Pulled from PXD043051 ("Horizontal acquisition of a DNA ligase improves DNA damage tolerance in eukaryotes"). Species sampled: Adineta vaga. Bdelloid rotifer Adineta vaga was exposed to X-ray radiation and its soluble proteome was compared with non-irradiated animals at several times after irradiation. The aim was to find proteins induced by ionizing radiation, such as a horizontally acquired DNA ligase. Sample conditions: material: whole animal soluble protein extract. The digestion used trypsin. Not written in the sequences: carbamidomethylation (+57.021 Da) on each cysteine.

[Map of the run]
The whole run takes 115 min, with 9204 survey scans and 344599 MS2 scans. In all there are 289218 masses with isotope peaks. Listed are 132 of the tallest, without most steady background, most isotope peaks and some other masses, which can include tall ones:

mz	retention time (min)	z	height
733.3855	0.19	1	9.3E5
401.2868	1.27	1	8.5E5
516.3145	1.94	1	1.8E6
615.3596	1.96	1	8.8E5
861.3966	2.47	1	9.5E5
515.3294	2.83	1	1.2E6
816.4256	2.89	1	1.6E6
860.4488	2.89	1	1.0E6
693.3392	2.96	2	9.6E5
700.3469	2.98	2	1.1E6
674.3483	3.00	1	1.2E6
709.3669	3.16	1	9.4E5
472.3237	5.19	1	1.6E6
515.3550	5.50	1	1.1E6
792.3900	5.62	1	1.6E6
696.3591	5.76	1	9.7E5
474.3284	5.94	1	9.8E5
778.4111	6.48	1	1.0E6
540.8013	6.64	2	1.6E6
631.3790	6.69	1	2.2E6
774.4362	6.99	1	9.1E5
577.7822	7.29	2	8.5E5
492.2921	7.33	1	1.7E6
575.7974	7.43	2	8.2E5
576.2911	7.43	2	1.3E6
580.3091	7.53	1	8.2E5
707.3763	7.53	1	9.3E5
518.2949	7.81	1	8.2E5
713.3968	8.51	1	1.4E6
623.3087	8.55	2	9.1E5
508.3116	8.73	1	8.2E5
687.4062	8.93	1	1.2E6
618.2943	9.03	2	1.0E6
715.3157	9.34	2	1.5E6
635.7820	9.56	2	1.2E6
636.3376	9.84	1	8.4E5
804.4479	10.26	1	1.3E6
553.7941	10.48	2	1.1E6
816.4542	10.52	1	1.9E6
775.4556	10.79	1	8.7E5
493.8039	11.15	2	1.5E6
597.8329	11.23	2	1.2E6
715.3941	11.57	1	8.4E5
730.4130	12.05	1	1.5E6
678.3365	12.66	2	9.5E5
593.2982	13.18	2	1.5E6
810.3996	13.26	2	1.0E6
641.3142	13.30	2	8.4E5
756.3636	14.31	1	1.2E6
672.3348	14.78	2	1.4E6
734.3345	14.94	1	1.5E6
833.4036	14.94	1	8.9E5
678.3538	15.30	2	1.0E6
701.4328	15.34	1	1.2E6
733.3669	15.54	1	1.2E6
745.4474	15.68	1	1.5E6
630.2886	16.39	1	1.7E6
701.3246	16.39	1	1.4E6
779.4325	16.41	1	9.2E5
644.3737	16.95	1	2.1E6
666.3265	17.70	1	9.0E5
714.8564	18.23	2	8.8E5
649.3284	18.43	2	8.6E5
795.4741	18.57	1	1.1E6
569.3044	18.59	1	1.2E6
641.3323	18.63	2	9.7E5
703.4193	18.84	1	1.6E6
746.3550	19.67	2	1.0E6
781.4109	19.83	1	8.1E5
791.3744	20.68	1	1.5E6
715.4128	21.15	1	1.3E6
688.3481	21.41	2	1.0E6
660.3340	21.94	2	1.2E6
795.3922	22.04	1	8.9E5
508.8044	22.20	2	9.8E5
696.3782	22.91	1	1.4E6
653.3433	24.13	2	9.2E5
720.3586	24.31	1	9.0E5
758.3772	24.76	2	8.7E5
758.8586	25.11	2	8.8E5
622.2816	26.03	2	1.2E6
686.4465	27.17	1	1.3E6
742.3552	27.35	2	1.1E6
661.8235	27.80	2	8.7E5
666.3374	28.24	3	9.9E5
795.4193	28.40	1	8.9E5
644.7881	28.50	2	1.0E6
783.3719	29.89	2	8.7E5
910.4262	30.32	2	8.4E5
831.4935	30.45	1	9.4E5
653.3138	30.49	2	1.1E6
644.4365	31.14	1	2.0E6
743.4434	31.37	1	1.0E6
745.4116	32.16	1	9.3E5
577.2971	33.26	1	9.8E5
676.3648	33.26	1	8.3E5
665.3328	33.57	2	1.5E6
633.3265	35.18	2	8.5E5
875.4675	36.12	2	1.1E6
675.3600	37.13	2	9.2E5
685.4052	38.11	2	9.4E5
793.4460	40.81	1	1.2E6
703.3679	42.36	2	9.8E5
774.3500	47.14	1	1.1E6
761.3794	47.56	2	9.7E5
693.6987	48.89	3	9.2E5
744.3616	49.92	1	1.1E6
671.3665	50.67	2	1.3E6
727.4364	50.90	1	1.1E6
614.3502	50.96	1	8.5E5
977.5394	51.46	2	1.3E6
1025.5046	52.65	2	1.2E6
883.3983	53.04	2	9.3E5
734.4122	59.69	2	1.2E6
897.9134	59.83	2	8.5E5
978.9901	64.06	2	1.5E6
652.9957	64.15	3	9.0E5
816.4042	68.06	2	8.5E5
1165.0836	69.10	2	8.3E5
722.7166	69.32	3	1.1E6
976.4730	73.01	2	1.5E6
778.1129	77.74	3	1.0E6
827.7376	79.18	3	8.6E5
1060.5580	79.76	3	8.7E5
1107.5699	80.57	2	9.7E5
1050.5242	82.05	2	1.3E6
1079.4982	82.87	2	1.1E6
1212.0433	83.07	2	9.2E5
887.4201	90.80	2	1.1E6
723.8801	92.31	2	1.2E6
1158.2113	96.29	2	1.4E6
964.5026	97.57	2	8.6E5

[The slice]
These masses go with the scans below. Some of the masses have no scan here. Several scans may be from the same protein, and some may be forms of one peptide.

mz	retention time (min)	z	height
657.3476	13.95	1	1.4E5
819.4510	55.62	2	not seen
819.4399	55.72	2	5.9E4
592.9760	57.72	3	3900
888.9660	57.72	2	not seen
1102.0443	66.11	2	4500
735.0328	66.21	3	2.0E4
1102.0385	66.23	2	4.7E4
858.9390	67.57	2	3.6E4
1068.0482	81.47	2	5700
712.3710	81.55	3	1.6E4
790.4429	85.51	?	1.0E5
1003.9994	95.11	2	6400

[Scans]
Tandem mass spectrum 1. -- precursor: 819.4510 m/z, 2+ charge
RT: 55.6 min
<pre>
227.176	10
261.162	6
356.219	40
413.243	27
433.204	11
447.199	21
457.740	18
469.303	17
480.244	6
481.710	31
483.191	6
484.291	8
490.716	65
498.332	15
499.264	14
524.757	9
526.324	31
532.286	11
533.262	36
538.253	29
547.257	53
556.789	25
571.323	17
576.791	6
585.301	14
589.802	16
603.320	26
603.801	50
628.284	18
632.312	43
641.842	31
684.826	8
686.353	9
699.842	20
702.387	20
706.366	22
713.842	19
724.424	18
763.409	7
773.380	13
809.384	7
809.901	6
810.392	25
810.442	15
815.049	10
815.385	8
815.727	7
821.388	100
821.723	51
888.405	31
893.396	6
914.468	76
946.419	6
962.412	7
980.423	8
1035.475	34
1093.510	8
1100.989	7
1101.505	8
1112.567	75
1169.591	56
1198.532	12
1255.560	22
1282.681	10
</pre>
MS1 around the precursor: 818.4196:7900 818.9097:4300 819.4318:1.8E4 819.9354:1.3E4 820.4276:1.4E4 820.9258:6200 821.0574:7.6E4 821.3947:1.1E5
First choice: LLELGPTPDVAQQTR
Estimated probability: 0.99
From: Coatomer subunit alpha (XAT740_LOCUS15964, A0A814KRY4, Adineta ricciae)
Ion assignments:
<pre>
227.176	10 (b2+)
261.162	6 (n/a)
356.219	40 (b3+)
413.243	27 (internal LELG)
433.204	11 (n/a)
447.199	21 (n/a)
457.740	18 (y8++)
469.303	17 (b4+)
480.244	6 (n/a)
481.710	31 (n/a)
483.191	6 (n/a)
484.291	8 (n/a)
490.716	65 (n/a)
498.332	15 (a5+)
499.264	14 (y9-H2O++)
524.757	9 (n/a)
526.324	31 (b5+)
532.286	11 (y4+)
533.262	36 (n/a)
538.253	29 (n/a)
547.257	53 (n/a)
556.789	25 (y10++)
571.323	17 (n/a)
576.791	6 (y11-NH3++)
585.301	14 (y11++)
589.802	16 (n/a)
603.320	26 (y5+)
603.801	50 (n/a)
628.284	18 (n/a)
632.312	43 (n/a)
641.842	31 (y12++)
684.826	8 (n/a)
686.353	9 (n/a)
699.842	20 (n/a)
702.387	20 (y6+)
706.366	22 (y13++)
713.842	19 (n/a)
724.424	18 (b7+)
763.409	7 (n/a)
773.380	13 (n/a)
809.384	7 (n/a)
809.901	6 (n/a)
810.392	25 (n/a)
810.442	15 (p-H2O++)
815.049	10 (n/a)
815.385	8 (n/a)
815.727	7 (n/a)
821.388	100 (n/a)
821.723	51 (n/a)
888.405	31 (n/a)
893.396	6 (n/a)
914.468	76 (y8+)
946.419	6 (n/a)
962.412	7 (n/a)
980.423	8 (n/a)
1035.475	34 (n/a)
1093.510	8 (n/a)
1100.989	7 (n/a)
1101.505	8 (n/a)
1112.567	75 (y10+)
1169.591	56 (y11+)
1198.532	12 (n/a)
1255.560	22 (n/a)
1282.681	10 (y12+)
</pre>

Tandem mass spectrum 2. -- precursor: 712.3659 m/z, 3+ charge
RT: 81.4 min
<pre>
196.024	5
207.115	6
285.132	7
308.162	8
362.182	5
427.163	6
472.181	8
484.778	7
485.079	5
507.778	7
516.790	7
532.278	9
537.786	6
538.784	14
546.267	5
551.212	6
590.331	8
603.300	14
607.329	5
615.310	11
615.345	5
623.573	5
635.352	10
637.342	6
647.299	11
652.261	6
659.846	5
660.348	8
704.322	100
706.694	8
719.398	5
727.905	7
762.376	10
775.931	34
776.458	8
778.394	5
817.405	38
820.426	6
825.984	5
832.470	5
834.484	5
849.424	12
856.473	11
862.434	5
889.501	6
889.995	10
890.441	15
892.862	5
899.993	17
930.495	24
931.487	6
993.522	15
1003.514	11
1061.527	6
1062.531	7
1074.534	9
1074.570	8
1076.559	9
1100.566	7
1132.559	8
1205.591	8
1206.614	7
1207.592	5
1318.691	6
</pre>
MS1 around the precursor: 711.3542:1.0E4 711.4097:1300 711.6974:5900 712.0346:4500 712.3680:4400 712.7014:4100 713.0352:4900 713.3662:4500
First choice: KDVSGQFQIAMLLGDVEER
Estimated probability: 0.99
From: Coatomer subunit alpha (XAT740_LOCUS15964, A0A814KRY4, Adineta ricciae)
Ion assignments:
<pre>
196.024	5 (n/a)
207.115	6 (n/a)
285.132	7 (n/a)
308.162	8 (b6++)
362.182	5 (n/a)
427.163	6 (n/a)
472.181	8 (n/a)
484.778	7 (n/a)
485.079	5 (n/a)
507.778	7 (n/a)
516.790	7 (n/a)
532.278	9 (y4+)
537.786	6 (b10++)
538.784	14 (n/a)
546.267	5 (n/a)
551.212	6 (n/a)
590.331	8 (n/a)
603.300	14 (b11++)
607.329	5 (n/a)
615.310	11 (b6+)
615.345	5 (n/a)
623.573	5 (n/a)
635.352	10 (n/a)
637.342	6 (n/a)
647.299	11 (y5+)
652.261	6 (n/a)
659.846	5 (b12++)
660.348	8 (b12++ iso1)
704.322	100 (y6+)
706.694	8 (p-NH3+++)
719.398	5 (n/a)
727.905	7 (n/a)
762.376	10 (b7+)
775.931	34 (n/a)
776.458	8 (n/a)
778.394	5 (n/a)
817.405	38 (y7+)
820.426	6 (n/a)
825.984	5 (n/a)
832.470	5 (n/a)
834.484	5 (n/a)
849.424	12 (n/a)
856.473	11 (n/a)
862.434	5 (n/a)
889.501	6 (n/a)
889.995	10 (n/a)
890.441	15 (b8+)
892.862	5 (n/a)
899.993	17 (n/a)
930.495	24 (y8+)
931.487	6 (n/a)
993.522	15 (n/a)
1003.514	11 (b9+)
1061.527	6 (y9+)
1062.531	7 (y9+ iso1)
1074.534	9 (n/a)
1074.570	8 (b10+)
1076.559	9 (n/a)
1100.566	7 (n/a)
1132.559	8 (y10+)
1205.591	8 (b11+)
1206.614	7 (n/a)
1207.592	5 (n/a)
1318.691	6 (b12+)
</pre>

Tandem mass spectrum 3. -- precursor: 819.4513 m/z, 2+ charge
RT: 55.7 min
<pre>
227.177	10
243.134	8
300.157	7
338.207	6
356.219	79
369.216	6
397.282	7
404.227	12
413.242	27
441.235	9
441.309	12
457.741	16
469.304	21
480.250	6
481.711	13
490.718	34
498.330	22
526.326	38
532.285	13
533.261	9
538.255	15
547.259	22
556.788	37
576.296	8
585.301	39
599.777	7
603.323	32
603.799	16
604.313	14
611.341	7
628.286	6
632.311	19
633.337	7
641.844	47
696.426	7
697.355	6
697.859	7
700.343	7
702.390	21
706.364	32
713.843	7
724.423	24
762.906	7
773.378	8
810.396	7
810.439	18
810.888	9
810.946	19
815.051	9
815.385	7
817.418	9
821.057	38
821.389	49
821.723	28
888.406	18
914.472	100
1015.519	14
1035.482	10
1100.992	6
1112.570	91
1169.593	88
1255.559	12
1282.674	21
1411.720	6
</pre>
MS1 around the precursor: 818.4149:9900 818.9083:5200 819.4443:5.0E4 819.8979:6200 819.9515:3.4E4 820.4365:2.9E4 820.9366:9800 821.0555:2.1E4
The same precursor as scan 1 and at about the same time. Recurring here: that scan's y8++, y10+, y10++, y11+, y11++, y12+, y12++ and y13++.
First choice: LLELGPTPDVAQQTR
Estimated probability: 0.99
From: Coatomer subunit alpha (XAT740_LOCUS15964, A0A814KRY4, Adineta ricciae)
Ion assignments:
<pre>
227.177	10 (b2+)
243.134	8 (internal LE)
300.157	7 (internal ELG)
338.207	6 (b3-H2O+)
356.219	79 (b3+)
369.216	6 (internal LGPT)
397.282	7 (n/a)
404.227	12 (y3+)
413.242	27 (internal LELG)
441.235	9 (n/a)
441.309	12 (a4+)
457.741	16 (y8++)
469.304	21 (b4+)
480.250	6 (n/a)
481.711	13 (n/a)
490.718	34 (n/a)
498.330	22 (a5+)
526.326	38 (b5+)
532.285	13 (y4+)
533.261	9 (n/a)
538.255	15 (n/a)
547.259	22 (n/a)
556.788	37 (y10++)
576.296	8 (y11-H2O++)
585.301	39 (y11++)
599.777	7 (n/a)
603.323	32 (y5+)
603.799	16 (n/a)
604.313	14 (n/a)
611.341	7 (n/a)
628.286	6 (n/a)
632.311	19 (n/a)
633.337	7 (n/a)
641.844	47 (y12++)
696.426	7 (a7+)
697.355	6 (y13-H2O++)
697.859	7 (y13-H2O++ iso1)
700.343	7 (n/a)
702.390	21 (y6+)
706.364	32 (y13++)
713.843	7 (n/a)
724.423	24 (b7+)
762.906	7 (y14++)
773.378	8 (n/a)
810.396	7 (n/a)
810.439	18 (p-H2O++)
810.888	9 (n/a)
810.946	19 (p-H2O++ iso1)
815.051	9 (n/a)
815.385	7 (n/a)
817.418	9 (y7+)
821.057	38 (n/a)
821.389	49 (n/a)
821.723	28 (n/a)
888.406	18 (n/a)
914.472	100 (y8+)
1015.519	14 (y9+)
1035.482	10 (n/a)
1100.992	6 (n/a)
1112.570	91 (y10+)
1169.593	88 (y11+)
1255.559	12 (n/a)
1282.674	21 (y12+)
1411.720	6 (y13+)
</pre>

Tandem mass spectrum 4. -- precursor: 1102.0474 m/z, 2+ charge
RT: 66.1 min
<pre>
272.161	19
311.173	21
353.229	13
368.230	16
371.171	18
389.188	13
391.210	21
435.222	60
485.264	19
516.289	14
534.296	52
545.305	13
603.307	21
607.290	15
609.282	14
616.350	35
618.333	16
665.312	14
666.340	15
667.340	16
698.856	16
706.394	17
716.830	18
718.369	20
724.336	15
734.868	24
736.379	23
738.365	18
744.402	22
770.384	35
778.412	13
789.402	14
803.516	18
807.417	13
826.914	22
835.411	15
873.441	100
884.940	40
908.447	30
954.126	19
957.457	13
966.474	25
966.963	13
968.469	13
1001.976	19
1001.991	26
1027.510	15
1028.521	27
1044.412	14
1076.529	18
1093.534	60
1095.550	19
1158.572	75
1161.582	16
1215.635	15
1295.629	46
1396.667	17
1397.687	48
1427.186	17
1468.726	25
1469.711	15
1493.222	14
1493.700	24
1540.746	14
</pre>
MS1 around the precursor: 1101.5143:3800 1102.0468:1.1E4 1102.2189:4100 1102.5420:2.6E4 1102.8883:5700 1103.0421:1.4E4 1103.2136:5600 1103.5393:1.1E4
First choice: SLAYVMAATHGLDEQAEQLR
Estimated probability: 0.99
From: Coatomer subunit alpha (XAT740_LOCUS15964, A0A814KRY4, Adineta ricciae)
Ion assignments:
<pre>
272.161	19 (b3+)
311.173	21 (n/a)
353.229	13 (n/a)
368.230	16 (n/a)
371.171	18 (n/a)
389.188	13 (n/a)
391.210	21 (n/a)
435.222	60 (b4+)
485.264	19 (n/a)
516.289	14 (b5-H2O+)
534.296	52 (b5+)
545.305	13 (y4+)
603.307	21 (n/a)
607.290	15 (n/a)
609.282	14 (n/a)
616.350	35 (y5+)
618.333	16 (n/a)
665.312	14 (n/a)
666.340	15 (n/a)
667.340	16 (n/a)
698.856	16 (y12++)
706.394	17 (n/a)
716.830	18 (n/a)
718.369	20 (b7-H2O+)
724.336	15 (n/a)
734.868	24 (n/a)
736.379	23 (b7+)
738.365	18 (n/a)
744.402	22 (y6+)
770.384	35 (n/a)
778.412	13 (n/a)
789.402	14 (b8-H2O+)
803.516	18 (n/a)
807.417	13 (b8+)
826.914	22 (n/a)
835.411	15 (y15++)
873.441	100 (y7+)
884.940	40 (y16++)
908.447	30 (b9+)
954.126	19 (n/a)
957.457	13 (y17-H2O++)
966.474	25 (y17++)
966.963	13 (n/a)
968.469	13 (n/a)
1001.976	19 (n/a)
1001.991	26 (y18++)
1027.510	15 (b10-H2O+)
1028.521	27 (n/a)
1044.412	14 (n/a)
1076.529	18 (n/a)
1093.534	60 (p-NH3++)
1095.550	19 (n/a)
1158.572	75 (y10+)
1161.582	16 (n/a)
1215.635	15 (b12+)
1295.629	46 (y11+)
1396.667	17 (y12+)
1397.687	48 (n/a)
1427.186	17 (n/a)
1468.726	25 (n/a)
1469.711	15 (n/a)
1493.222	14 (n/a)
1493.700	24 (n/a)
1540.746	14 (n/a)
</pre>

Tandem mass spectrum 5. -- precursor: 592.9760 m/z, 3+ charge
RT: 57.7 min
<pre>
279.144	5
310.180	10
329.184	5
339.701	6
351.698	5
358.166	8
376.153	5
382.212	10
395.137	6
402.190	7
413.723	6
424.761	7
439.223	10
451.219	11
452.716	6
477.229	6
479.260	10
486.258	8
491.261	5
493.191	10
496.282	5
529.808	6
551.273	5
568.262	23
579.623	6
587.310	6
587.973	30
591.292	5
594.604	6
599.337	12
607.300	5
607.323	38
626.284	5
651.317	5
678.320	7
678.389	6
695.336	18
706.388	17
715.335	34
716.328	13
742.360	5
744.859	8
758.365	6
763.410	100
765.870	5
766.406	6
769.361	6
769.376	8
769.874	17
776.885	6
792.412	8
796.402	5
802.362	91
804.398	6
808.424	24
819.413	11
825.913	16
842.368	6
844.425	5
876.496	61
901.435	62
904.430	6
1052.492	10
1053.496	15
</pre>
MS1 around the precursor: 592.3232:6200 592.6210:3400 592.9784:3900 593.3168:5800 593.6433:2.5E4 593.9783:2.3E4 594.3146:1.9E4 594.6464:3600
First choice: LLHDQVGIVSFEEYK
Estimated probability: 0.99
From: Coatomer subunit alpha (XAT740_LOCUS15964, A0A814KRY4, Adineta ricciae)
Ion assignments:
<pre>
279.144	5 (n/a)
310.180	10 (y2+)
329.184	5 (n/a)
339.701	6 (n/a)
351.698	5 (n/a)
358.166	8 (y5++)
376.153	5 (n/a)
382.212	10 (b7++)
395.137	6 (n/a)
402.190	7 (n/a)
413.723	6 (n/a)
424.761	7 (n/a)
439.223	10 (y3+)
451.219	11 (y7++)
452.716	6 (n/a)
477.229	6 (n/a)
479.260	10 (b4+)
486.258	8 (n/a)
491.261	5 (n/a)
493.191	10 (internal SFEE)
496.282	5 (n/a)
529.808	6 (n/a)
551.273	5 (n/a)
568.262	23 (y4+)
579.623	6 (n/a)
587.310	6 (p-NH3+++)
587.973	30 (n/a)
591.292	5 (n/a)
594.604	6 (n/a)
599.337	12 (n/a)
607.300	5 (n/a)
607.323	38 (b5+)
626.284	5 (n/a)
651.317	5 (n/a)
678.320	7 (n/a)
678.389	6 (n/a)
695.336	18 (n/a)
706.388	17 (b6+)
715.335	34 (y5+)
716.328	13 (n/a)
742.360	5 (n/a)
744.859	8 (n/a)
758.365	6 (n/a)
763.410	100 (b7+)
765.870	5 (n/a)
766.406	6 (n/a)
769.361	6 (n/a)
769.376	8 (n/a)
769.874	17 (n/a)
776.885	6 (n/a)
792.412	8 (n/a)
796.402	5 (n/a)
802.362	91 (y6+)
804.398	6 (n/a)
808.424	24 (n/a)
819.413	11 (n/a)
825.913	16 (n/a)
842.368	6 (n/a)
844.425	5 (n/a)
876.496	61 (b8+)
901.435	62 (y7+)
904.430	6 (n/a)
1052.492	10 (n/a)
1053.496	15 (n/a)
</pre>

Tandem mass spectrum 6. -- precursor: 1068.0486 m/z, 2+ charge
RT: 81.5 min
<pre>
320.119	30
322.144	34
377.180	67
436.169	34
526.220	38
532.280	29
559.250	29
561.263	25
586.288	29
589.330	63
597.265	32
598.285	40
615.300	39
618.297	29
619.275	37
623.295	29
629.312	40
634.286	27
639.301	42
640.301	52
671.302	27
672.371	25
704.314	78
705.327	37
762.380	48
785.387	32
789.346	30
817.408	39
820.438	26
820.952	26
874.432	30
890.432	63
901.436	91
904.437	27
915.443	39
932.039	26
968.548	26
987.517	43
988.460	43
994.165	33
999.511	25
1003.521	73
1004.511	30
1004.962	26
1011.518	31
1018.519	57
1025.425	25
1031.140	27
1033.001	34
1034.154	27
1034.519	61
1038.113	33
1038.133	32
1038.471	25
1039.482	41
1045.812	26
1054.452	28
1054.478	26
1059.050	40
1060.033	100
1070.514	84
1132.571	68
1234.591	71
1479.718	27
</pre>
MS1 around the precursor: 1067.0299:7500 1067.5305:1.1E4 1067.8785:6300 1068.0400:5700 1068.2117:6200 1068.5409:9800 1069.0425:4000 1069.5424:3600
The same neutral mass as scan 2, at another charge and at about the same time. The peaks in common include that scan's b6+, b7+, b8+, b9+, y4+, y6+, y7+ and y10+.
First choice: KDVSGQFQIAMLLGDVEER
Estimated probability: 0.90
From: Coatomer subunit alpha (XAT740_LOCUS15964, A0A814KRY4, Adineta ricciae)
Ion assignments:
<pre>
320.119	30 (n/a)
322.144	34 (n/a)
377.180	67 (n/a)
436.169	34 (n/a)
526.220	38 (n/a)
532.280	29 (y4+)
559.250	29 (n/a)
561.263	25 (n/a)
586.288	29 (n/a)
589.330	63 (n/a)
597.265	32 (n/a)
598.285	40 (b6-NH3+)
615.300	39 (b6+)
618.297	29 (n/a)
619.275	37 (n/a)
623.295	29 (n/a)
629.312	40 (n/a)
634.286	27 (n/a)
639.301	42 (n/a)
640.301	52 (n/a)
671.302	27 (n/a)
672.371	25 (n/a)
704.314	78 (y6+)
705.327	37 (n/a)
762.380	48 (b7+)
785.387	32 (n/a)
789.346	30 (n/a)
817.408	39 (y7+)
820.438	26 (n/a)
820.952	26 (n/a)
874.432	30 (n/a)
890.432	63 (b8+)
901.436	91 (n/a)
904.437	27 (n/a)
915.443	39 (n/a)
932.039	26 (n/a)
968.548	26 (n/a)
987.517	43 (n/a)
988.460	43 (n/a)
994.165	33 (n/a)
999.511	25 (n/a)
1003.521	73 (b9+)
1004.511	30 (n/a)
1004.962	26 (n/a)
1011.518	31 (n/a)
1018.519	57 (n/a)
1025.425	25 (n/a)
1031.140	27 (n/a)
1033.001	34 (n/a)
1034.154	27 (n/a)
1034.519	61 (n/a)
1038.113	33 (n/a)
1038.133	32 (n/a)
1038.471	25 (n/a)
1039.482	41 (n/a)
1045.812	26 (n/a)
1054.452	28 (n/a)
1054.478	26 (n/a)
1059.050	40 (p-H2O++)
1060.033	100 (n/a)
1070.514	84 (n/a)
1132.571	68 (y10+)
1234.591	71 (n/a)
1479.718	27 (n/a)
</pre>

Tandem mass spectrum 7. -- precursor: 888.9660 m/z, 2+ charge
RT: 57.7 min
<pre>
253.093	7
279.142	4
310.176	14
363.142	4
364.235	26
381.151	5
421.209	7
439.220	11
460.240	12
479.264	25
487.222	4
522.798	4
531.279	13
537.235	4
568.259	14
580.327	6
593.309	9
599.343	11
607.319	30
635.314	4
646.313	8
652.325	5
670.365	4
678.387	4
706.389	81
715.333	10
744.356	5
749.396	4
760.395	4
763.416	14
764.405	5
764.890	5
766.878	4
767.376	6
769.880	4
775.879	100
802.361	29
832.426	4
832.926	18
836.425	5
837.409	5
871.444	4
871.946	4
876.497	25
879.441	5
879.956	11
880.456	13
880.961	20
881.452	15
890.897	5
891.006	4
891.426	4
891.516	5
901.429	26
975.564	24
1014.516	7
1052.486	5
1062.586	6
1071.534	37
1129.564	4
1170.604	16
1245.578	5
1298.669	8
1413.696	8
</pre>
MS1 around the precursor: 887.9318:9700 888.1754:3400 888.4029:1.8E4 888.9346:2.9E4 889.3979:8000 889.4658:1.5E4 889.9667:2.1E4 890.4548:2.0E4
The same neutral mass as scan 5, at another charge and at about the same time. The peaks in common include that scan's b7+, b8+, y2+, y3+, y4+, y5+, y6+ and y7+.
First choice: LLHDQVGIVSFEEYK
Estimated probability: 0.99
From: Coatomer subunit alpha (XAT740_LOCUS15964, A0A814KRY4, Adineta ricciae)
Ion assignments:
<pre>
253.093	7 (internal HD)
279.142	4 (n/a)
310.176	14 (y2+)
363.142	4 (n/a)
364.235	26 (b3+)
381.151	5 (internal HDQ)
421.209	7 (y3-H2O+)
439.220	11 (y3+)
460.240	12 (n/a)
479.264	25 (b4+)
487.222	4 (n/a)
522.798	4 (b10-H2O++)
531.279	13 (n/a)
537.235	4 (n/a)
568.259	14 (y4+)
580.327	6 (n/a)
593.309	9 (n/a)
599.343	11 (n/a)
607.319	30 (b5+)
635.314	4 (n/a)
646.313	8 (n/a)
652.325	5 (n/a)
670.365	4 (n/a)
678.387	4 (n/a)
706.389	81 (b6+)
715.333	10 (y5+)
744.356	5 (n/a)
749.396	4 (n/a)
760.395	4 (n/a)
763.416	14 (b7+)
764.405	5 (n/a)
764.890	5 (n/a)
766.878	4 (y13-H2O++)
767.376	6 (y13-NH3++)
769.880	4 (n/a)
775.879	100 (y13++)
802.361	29 (y6+)
832.426	4 (y14++)
832.926	18 (n/a)
836.425	5 (n/a)
837.409	5 (n/a)
871.444	4 (n/a)
871.946	4 (n/a)
876.497	25 (b8+)
879.441	5 (n/a)
879.956	11 (p-H2O++)
880.456	13 (p-NH3++)
880.961	20 (p-NH3++ iso1)
881.452	15 (n/a)
890.897	5 (n/a)
891.006	4 (n/a)
891.426	4 (n/a)
891.516	5 (n/a)
901.429	26 (y7+)
975.564	24 (b9+)
1014.516	7 (y8+)
1052.486	5 (n/a)
1062.586	6 (b10+)
1071.534	37 (y9+)
1129.564	4 (n/a)
1170.604	16 (y10+)
1245.578	5 (n/a)
1298.669	8 (y11+)
1413.696	8 (y12+)
</pre>

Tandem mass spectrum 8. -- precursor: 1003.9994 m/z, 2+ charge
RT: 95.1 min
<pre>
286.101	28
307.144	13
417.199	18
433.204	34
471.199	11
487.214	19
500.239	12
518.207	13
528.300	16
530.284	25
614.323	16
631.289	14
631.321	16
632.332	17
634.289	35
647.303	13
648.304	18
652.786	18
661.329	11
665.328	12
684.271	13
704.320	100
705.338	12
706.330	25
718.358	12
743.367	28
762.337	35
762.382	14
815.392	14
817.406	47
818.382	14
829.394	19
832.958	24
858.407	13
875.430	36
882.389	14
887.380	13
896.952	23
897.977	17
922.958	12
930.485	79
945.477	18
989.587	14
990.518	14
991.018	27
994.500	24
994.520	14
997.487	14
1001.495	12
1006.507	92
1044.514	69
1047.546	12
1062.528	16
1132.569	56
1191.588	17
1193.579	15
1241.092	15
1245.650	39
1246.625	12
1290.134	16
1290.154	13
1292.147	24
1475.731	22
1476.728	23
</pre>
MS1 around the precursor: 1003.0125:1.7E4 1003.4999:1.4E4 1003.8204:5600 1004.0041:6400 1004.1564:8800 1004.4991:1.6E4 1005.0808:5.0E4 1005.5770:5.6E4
Compared with scan 2, the neutral mass is about 128.09 Da lighter. Shared peaks include that scan's y5+, y6+, y7+, y8+ and y10+. Shifted by that mass: scan 2's b6+ to 487.21 (b5+ here), b7+ to 634.29 (b6+ here), b8+ to 762.34 (b7+ here), b9+ to 875.43 (b8+ here).
First choice: DVSGQFQIAMLLGDVEER
Estimated probability: 0.99
From: Coatomer subunit alpha (XAT740_LOCUS15964, A0A814KRY4, Adineta ricciae)
Ion assignments:
<pre>
286.101	28 (n/a)
307.144	13 (n/a)
417.199	18 (n/a)
433.204	34 (y3+)
471.199	11 (n/a)
487.214	19 (b5+)
500.239	12 (n/a)
518.207	13 (n/a)
528.300	16 (n/a)
530.284	25 (n/a)
614.323	16 (y11-H2O++)
631.289	14 (n/a)
631.321	16 (n/a)
632.332	17 (n/a)
634.289	35 (b6+)
647.303	13 (y5+)
648.304	18 (n/a)
652.786	18 (n/a)
661.329	11 (n/a)
665.328	12 (n/a)
684.271	13 (n/a)
704.320	100 (y6+)
705.338	12 (n/a)
706.330	25 (n/a)
718.358	12 (n/a)
743.367	28 (n/a)
762.337	35 (b7+)
762.382	14 (n/a)
815.392	14 (n/a)
817.406	47 (y7+)
818.382	14 (n/a)
829.394	19 (n/a)
832.958	24 (n/a)
858.407	13 (b8-NH3+)
875.430	36 (b8+)
882.389	14 (n/a)
887.380	13 (n/a)
896.952	23 (y16++)
897.977	17 (n/a)
922.958	12 (n/a)
930.485	79 (y8+)
945.477	18 (n/a)
989.587	14 (n/a)
990.518	14 (n/a)
991.018	27 (n/a)
994.500	24 (n/a)
994.520	14 (n/a)
997.487	14 (n/a)
1001.495	12 (n/a)
1006.507	92 (n/a)
1044.514	69 (y9-NH3+)
1047.546	12 (n/a)
1062.528	16 (n/a)
1132.569	56 (y10+)
1191.588	17 (n/a)
1193.579	15 (n/a)
1241.092	15 (n/a)
1245.650	39 (y11+)
1246.625	12 (n/a)
1290.134	16 (n/a)
1290.154	13 (n/a)
1292.147	24 (n/a)
1475.731	22 (b14+)
1476.728	23 (b14+ iso1)
</pre>

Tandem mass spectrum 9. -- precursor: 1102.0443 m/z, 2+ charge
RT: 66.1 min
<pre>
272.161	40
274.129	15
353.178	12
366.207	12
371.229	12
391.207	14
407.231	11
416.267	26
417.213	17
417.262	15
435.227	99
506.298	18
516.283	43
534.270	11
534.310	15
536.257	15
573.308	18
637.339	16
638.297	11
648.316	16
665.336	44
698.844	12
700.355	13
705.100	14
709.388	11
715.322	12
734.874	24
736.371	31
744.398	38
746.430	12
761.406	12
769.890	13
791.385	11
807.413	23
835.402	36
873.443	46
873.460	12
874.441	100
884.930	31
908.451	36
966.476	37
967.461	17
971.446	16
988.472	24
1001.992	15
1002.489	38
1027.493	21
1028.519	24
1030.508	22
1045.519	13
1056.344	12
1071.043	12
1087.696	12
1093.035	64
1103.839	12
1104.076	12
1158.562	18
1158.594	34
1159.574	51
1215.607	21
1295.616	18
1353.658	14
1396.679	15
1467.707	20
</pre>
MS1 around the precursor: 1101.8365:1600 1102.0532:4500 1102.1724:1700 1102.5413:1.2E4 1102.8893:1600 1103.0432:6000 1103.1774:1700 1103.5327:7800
Same precursor as scan 4 and at about the same time. Recurring here: scan 4's y10+, y11+, y12+, y12++, y15++, y16++, y17++ and y18++.
First choice: SLAYVMAATHGLDEQAEQLR
Estimated probability: 0.99
From: Coatomer subunit alpha (XAT740_LOCUS15964, A0A814KRY4, Adineta ricciae)
Ion assignments:
<pre>
272.161	40 (b3+)
274.129	15 (n/a)
353.178	12 (n/a)
366.207	12 (n/a)
371.229	12 (n/a)
391.207	14 (n/a)
407.231	11 (a4+)
416.267	26 (y3+)
417.213	17 (b4-H2O+)
417.262	15 (n/a)
435.227	99 (b4+)
506.298	18 (n/a)
516.283	43 (b5-H2O+)
534.270	11 (n/a)
534.310	15 (n/a)
536.257	15 (n/a)
573.308	18 (n/a)
637.339	16 (a6+)
638.297	11 (n/a)
648.316	16 (y11++)
665.336	44 (b6+)
698.844	12 (y12++)
700.355	13 (n/a)
705.100	14 (n/a)
709.388	11 (n/a)
715.322	12 (n/a)
734.874	24 (n/a)
736.371	31 (b7+)
744.398	38 (y6+)
746.430	12 (n/a)
761.406	12 (n/a)
769.890	13 (y14++)
791.385	11 (n/a)
807.413	23 (b8+)
835.402	36 (y15++)
873.443	46 (y7+)
873.460	12 (n/a)
874.441	100 (n/a)
884.930	31 (y16++)
908.451	36 (b9+)
966.476	37 (y17++)
967.461	17 (n/a)
971.446	16 (y8-NH3+)
988.472	24 (y8+)
1001.992	15 (y18++)
1002.489	38 (n/a)
1027.493	21 (b10-H2O+)
1028.519	24 (n/a)
1030.508	22 (n/a)
1045.519	13 (b10+)
1056.344	12 (n/a)
1071.043	12 (n/a)
1087.696	12 (n/a)
1093.035	64 (p-H2O++)
1103.839	12 (n/a)
1104.076	12 (n/a)
1158.562	18 (y10+)
1158.594	34 (n/a)
1159.574	51 (n/a)
1215.607	21 (b12+)
1295.616	18 (y11+)
1353.658	14 (n/a)
1396.679	15 (y12+)
1467.707	20 (y13+)
</pre>

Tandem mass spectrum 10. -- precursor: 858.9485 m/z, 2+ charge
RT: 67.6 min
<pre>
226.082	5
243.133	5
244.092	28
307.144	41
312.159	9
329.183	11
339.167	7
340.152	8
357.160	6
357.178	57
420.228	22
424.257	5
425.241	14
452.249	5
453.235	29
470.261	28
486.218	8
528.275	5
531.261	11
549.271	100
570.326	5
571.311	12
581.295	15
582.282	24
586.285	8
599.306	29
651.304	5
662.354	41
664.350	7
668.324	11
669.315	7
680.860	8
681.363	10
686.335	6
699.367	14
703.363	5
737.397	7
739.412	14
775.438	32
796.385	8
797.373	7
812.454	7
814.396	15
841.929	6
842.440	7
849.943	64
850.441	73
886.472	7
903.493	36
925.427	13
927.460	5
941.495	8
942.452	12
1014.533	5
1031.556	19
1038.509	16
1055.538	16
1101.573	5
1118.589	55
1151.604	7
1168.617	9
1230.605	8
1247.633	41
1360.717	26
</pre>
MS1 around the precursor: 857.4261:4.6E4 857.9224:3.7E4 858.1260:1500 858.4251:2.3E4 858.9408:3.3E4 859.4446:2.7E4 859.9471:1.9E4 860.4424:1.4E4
First choice: QDILESQQLIEICK
Estimated probability: 0.99
From: Coatomer subunit alpha (XAT740_LOCUS15964, A0A814KRY4, Adineta ricciae) (or a close relative)
Ion assignments:
<pre>
226.082	5 (b2-H2O+)
243.133	5 (internal LE)
244.092	28 (b2+)
307.144	41 (y2+)
312.159	9 (n/a)
329.183	11 (a3+)
339.167	7 (b3-H2O+)
340.152	8 (b3-NH3+)
357.160	6 (n/a)
357.178	57 (b3+)
420.228	22 (y3+)
424.257	5 (n/a)
425.241	14 (n/a)
452.249	5 (y7++)
453.235	29 (b4-NH3+)
470.261	28 (b4+)
486.218	8 (n/a)
528.275	5 (n/a)
531.261	11 (y4-H2O+)
549.271	100 (y4+)
570.326	5 (n/a)
571.311	12 (a5+)
581.295	15 (b5-H2O+)
582.282	24 (b5-NH3+)
586.285	8 (n/a)
599.306	29 (b5+)
651.304	5 (n/a)
662.354	41 (y5+)
664.350	7 (n/a)
668.324	11 (b6-H2O+)
669.315	7 (b6-NH3+)
680.860	8 (y11++)
681.363	10 (y11++ iso1)
686.335	6 (b6+)
699.367	14 (n/a)
703.363	5 (n/a)
737.397	7 (y12++)
739.412	14 (n/a)
775.438	32 (y6+)
796.385	8 (b7-H2O+)
797.373	7 (b7-NH3+)
812.454	7 (n/a)
814.396	15 (b7+)
841.929	6 (n/a)
842.440	7 (n/a)
849.943	64 (p-H2O++)
850.441	73 (p-NH3++)
886.472	7 (y7-NH3+)
903.493	36 (y7+)
925.427	13 (b8-NH3+)
927.460	5 (n/a)
941.495	8 (n/a)
942.452	12 (b8+)
1014.533	5 (y8-NH3+)
1031.556	19 (y8+)
1038.509	16 (b9-NH3+)
1055.538	16 (b9+)
1101.573	5 (n/a)
1118.589	55 (y9+)
1151.604	7 (b10-NH3+)
1168.617	9 (b10+)
1230.605	8 (y10-NH3+)
1247.633	41 (y10+)
1360.717	26 (y11+)
</pre>

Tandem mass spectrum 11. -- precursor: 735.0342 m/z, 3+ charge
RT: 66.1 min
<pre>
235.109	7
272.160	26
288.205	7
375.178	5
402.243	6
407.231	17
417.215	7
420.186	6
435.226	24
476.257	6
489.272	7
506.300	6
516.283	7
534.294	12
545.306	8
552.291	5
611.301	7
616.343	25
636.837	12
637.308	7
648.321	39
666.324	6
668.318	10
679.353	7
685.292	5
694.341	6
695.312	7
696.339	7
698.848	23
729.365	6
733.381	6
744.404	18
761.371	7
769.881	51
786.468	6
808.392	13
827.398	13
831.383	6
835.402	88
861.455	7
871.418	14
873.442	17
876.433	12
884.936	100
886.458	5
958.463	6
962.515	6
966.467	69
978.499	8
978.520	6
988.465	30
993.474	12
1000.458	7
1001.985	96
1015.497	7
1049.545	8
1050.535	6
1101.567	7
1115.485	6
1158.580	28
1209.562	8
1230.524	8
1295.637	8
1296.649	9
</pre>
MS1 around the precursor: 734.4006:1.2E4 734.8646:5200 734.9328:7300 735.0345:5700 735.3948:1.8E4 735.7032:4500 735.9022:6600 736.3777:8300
Same neutral mass as scan 4, in a different charge state and at about the same time. Recurring here: scan 4's y7+, y10+, y11+, y12++, y15++, y16++, y17++ and y18++.
First choice: SLAYVMAATHGLDEQAEQLR
Estimated probability: 0.99
From: Coatomer subunit alpha (XAT740_LOCUS15964, A0A814KRY4, Adineta ricciae)
Ion assignments:
<pre>
235.109	7 (internal AY)
272.160	26 (b3+)
288.205	7 (y2+)
375.178	5 (n/a)
402.243	6 (n/a)
407.231	17 (a4+)
417.215	7 (b4-H2O+)
420.186	6 (n/a)
435.226	24 (b4+)
476.257	6 (n/a)
489.272	7 (n/a)
506.300	6 (a5+)
516.283	7 (b5-H2O+)
534.294	12 (b5+)
545.306	8 (y4+)
552.291	5 (n/a)
611.301	7 (n/a)
616.343	25 (y5+)
636.837	12 (n/a)
637.308	7 (n/a)
648.321	39 (y11++)
666.324	6 (n/a)
668.318	10 (n/a)
679.353	7 (n/a)
685.292	5 (n/a)
694.341	6 (n/a)
695.312	7 (n/a)
696.339	7 (n/a)
698.848	23 (y12++)
729.365	6 (p-NH3+++)
733.381	6 (n/a)
744.404	18 (y6+)
761.371	7 (y14-NH3++)
769.881	51 (y14++)
786.468	6 (n/a)
808.392	13 (n/a)
827.398	13 (n/a)
831.383	6 (n/a)
835.402	88 (y15++)
861.455	7 (n/a)
871.418	14 (n/a)
873.442	17 (y7+)
876.433	12 (y16-NH3++)
884.936	100 (y16++)
886.458	5 (n/a)
958.463	6 (b18++)
962.515	6 (n/a)
966.467	69 (y17++)
978.499	8 (n/a)
978.520	6 (n/a)
988.465	30 (y8+)
993.474	12 (y18-NH3++)
1000.458	7 (n/a)
1001.985	96 (y18++)
1015.497	7 (n/a)
1049.545	8 (n/a)
1050.535	6 (n/a)
1101.567	7 (y9+)
1115.485	6 (n/a)
1158.580	28 (y10+)
1209.562	8 (n/a)
1230.524	8 (n/a)
1295.637	8 (y11+)
1296.649	9 (y11+ iso1)
</pre>

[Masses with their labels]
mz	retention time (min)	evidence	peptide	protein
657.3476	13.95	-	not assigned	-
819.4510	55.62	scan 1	LLELGPTPDVAQQTR	Coatomer subunit alpha (A0A814KRY4)
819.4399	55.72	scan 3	LLELGPTPDVAQQTR	Coatomer subunit alpha (A0A814KRY4)
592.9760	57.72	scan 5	LLHDQVGIVSFEEYK	Coatomer subunit alpha (A0A814KRY4)
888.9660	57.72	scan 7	LLHDQVGIVSFEEYK	Coatomer subunit alpha (A0A814KRY4)
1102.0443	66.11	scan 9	SLAYVMAATHGLDEQAEQLR	Coatomer subunit alpha (A0A814KRY4)
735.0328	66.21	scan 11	SLAYVMAATHGLDEQAEQLR	Coatomer subunit alpha (A0A814KRY4)
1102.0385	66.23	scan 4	SLAYVMAATHGLDEQAEQLR	Coatomer subunit alpha (A0A814KRY4)
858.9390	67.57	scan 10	QDILESQQLIEICK	Coatomer subunit alpha (A0A814KRY4) (or a close relative)
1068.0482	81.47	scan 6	KDVSGQFQIAMLLGDVEER	Coatomer subunit alpha (A0A814KRY4)
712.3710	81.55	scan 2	KDVSGQFQIAMLLGDVEER	Coatomer subunit alpha (A0A814KRY4)
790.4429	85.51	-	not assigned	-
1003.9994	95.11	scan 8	DVSGQFQIAMLLGDVEER	Coatomer subunit alpha (A0A814KRY4)

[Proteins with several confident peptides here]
- Scans 1, 2, 3, 4, 5, 6, 7, 8, 9, 10 and 11: 6 peptides of Coatomer subunit alpha (XAT740_LOCUS15964, A0A814KRY4, Adineta ricciae). These scans cover residues 736-754, 765-784, 960-974, 1037-1050 and 1116-1130 of its 1199 residues. 1 of the peptides could also come from a close relative.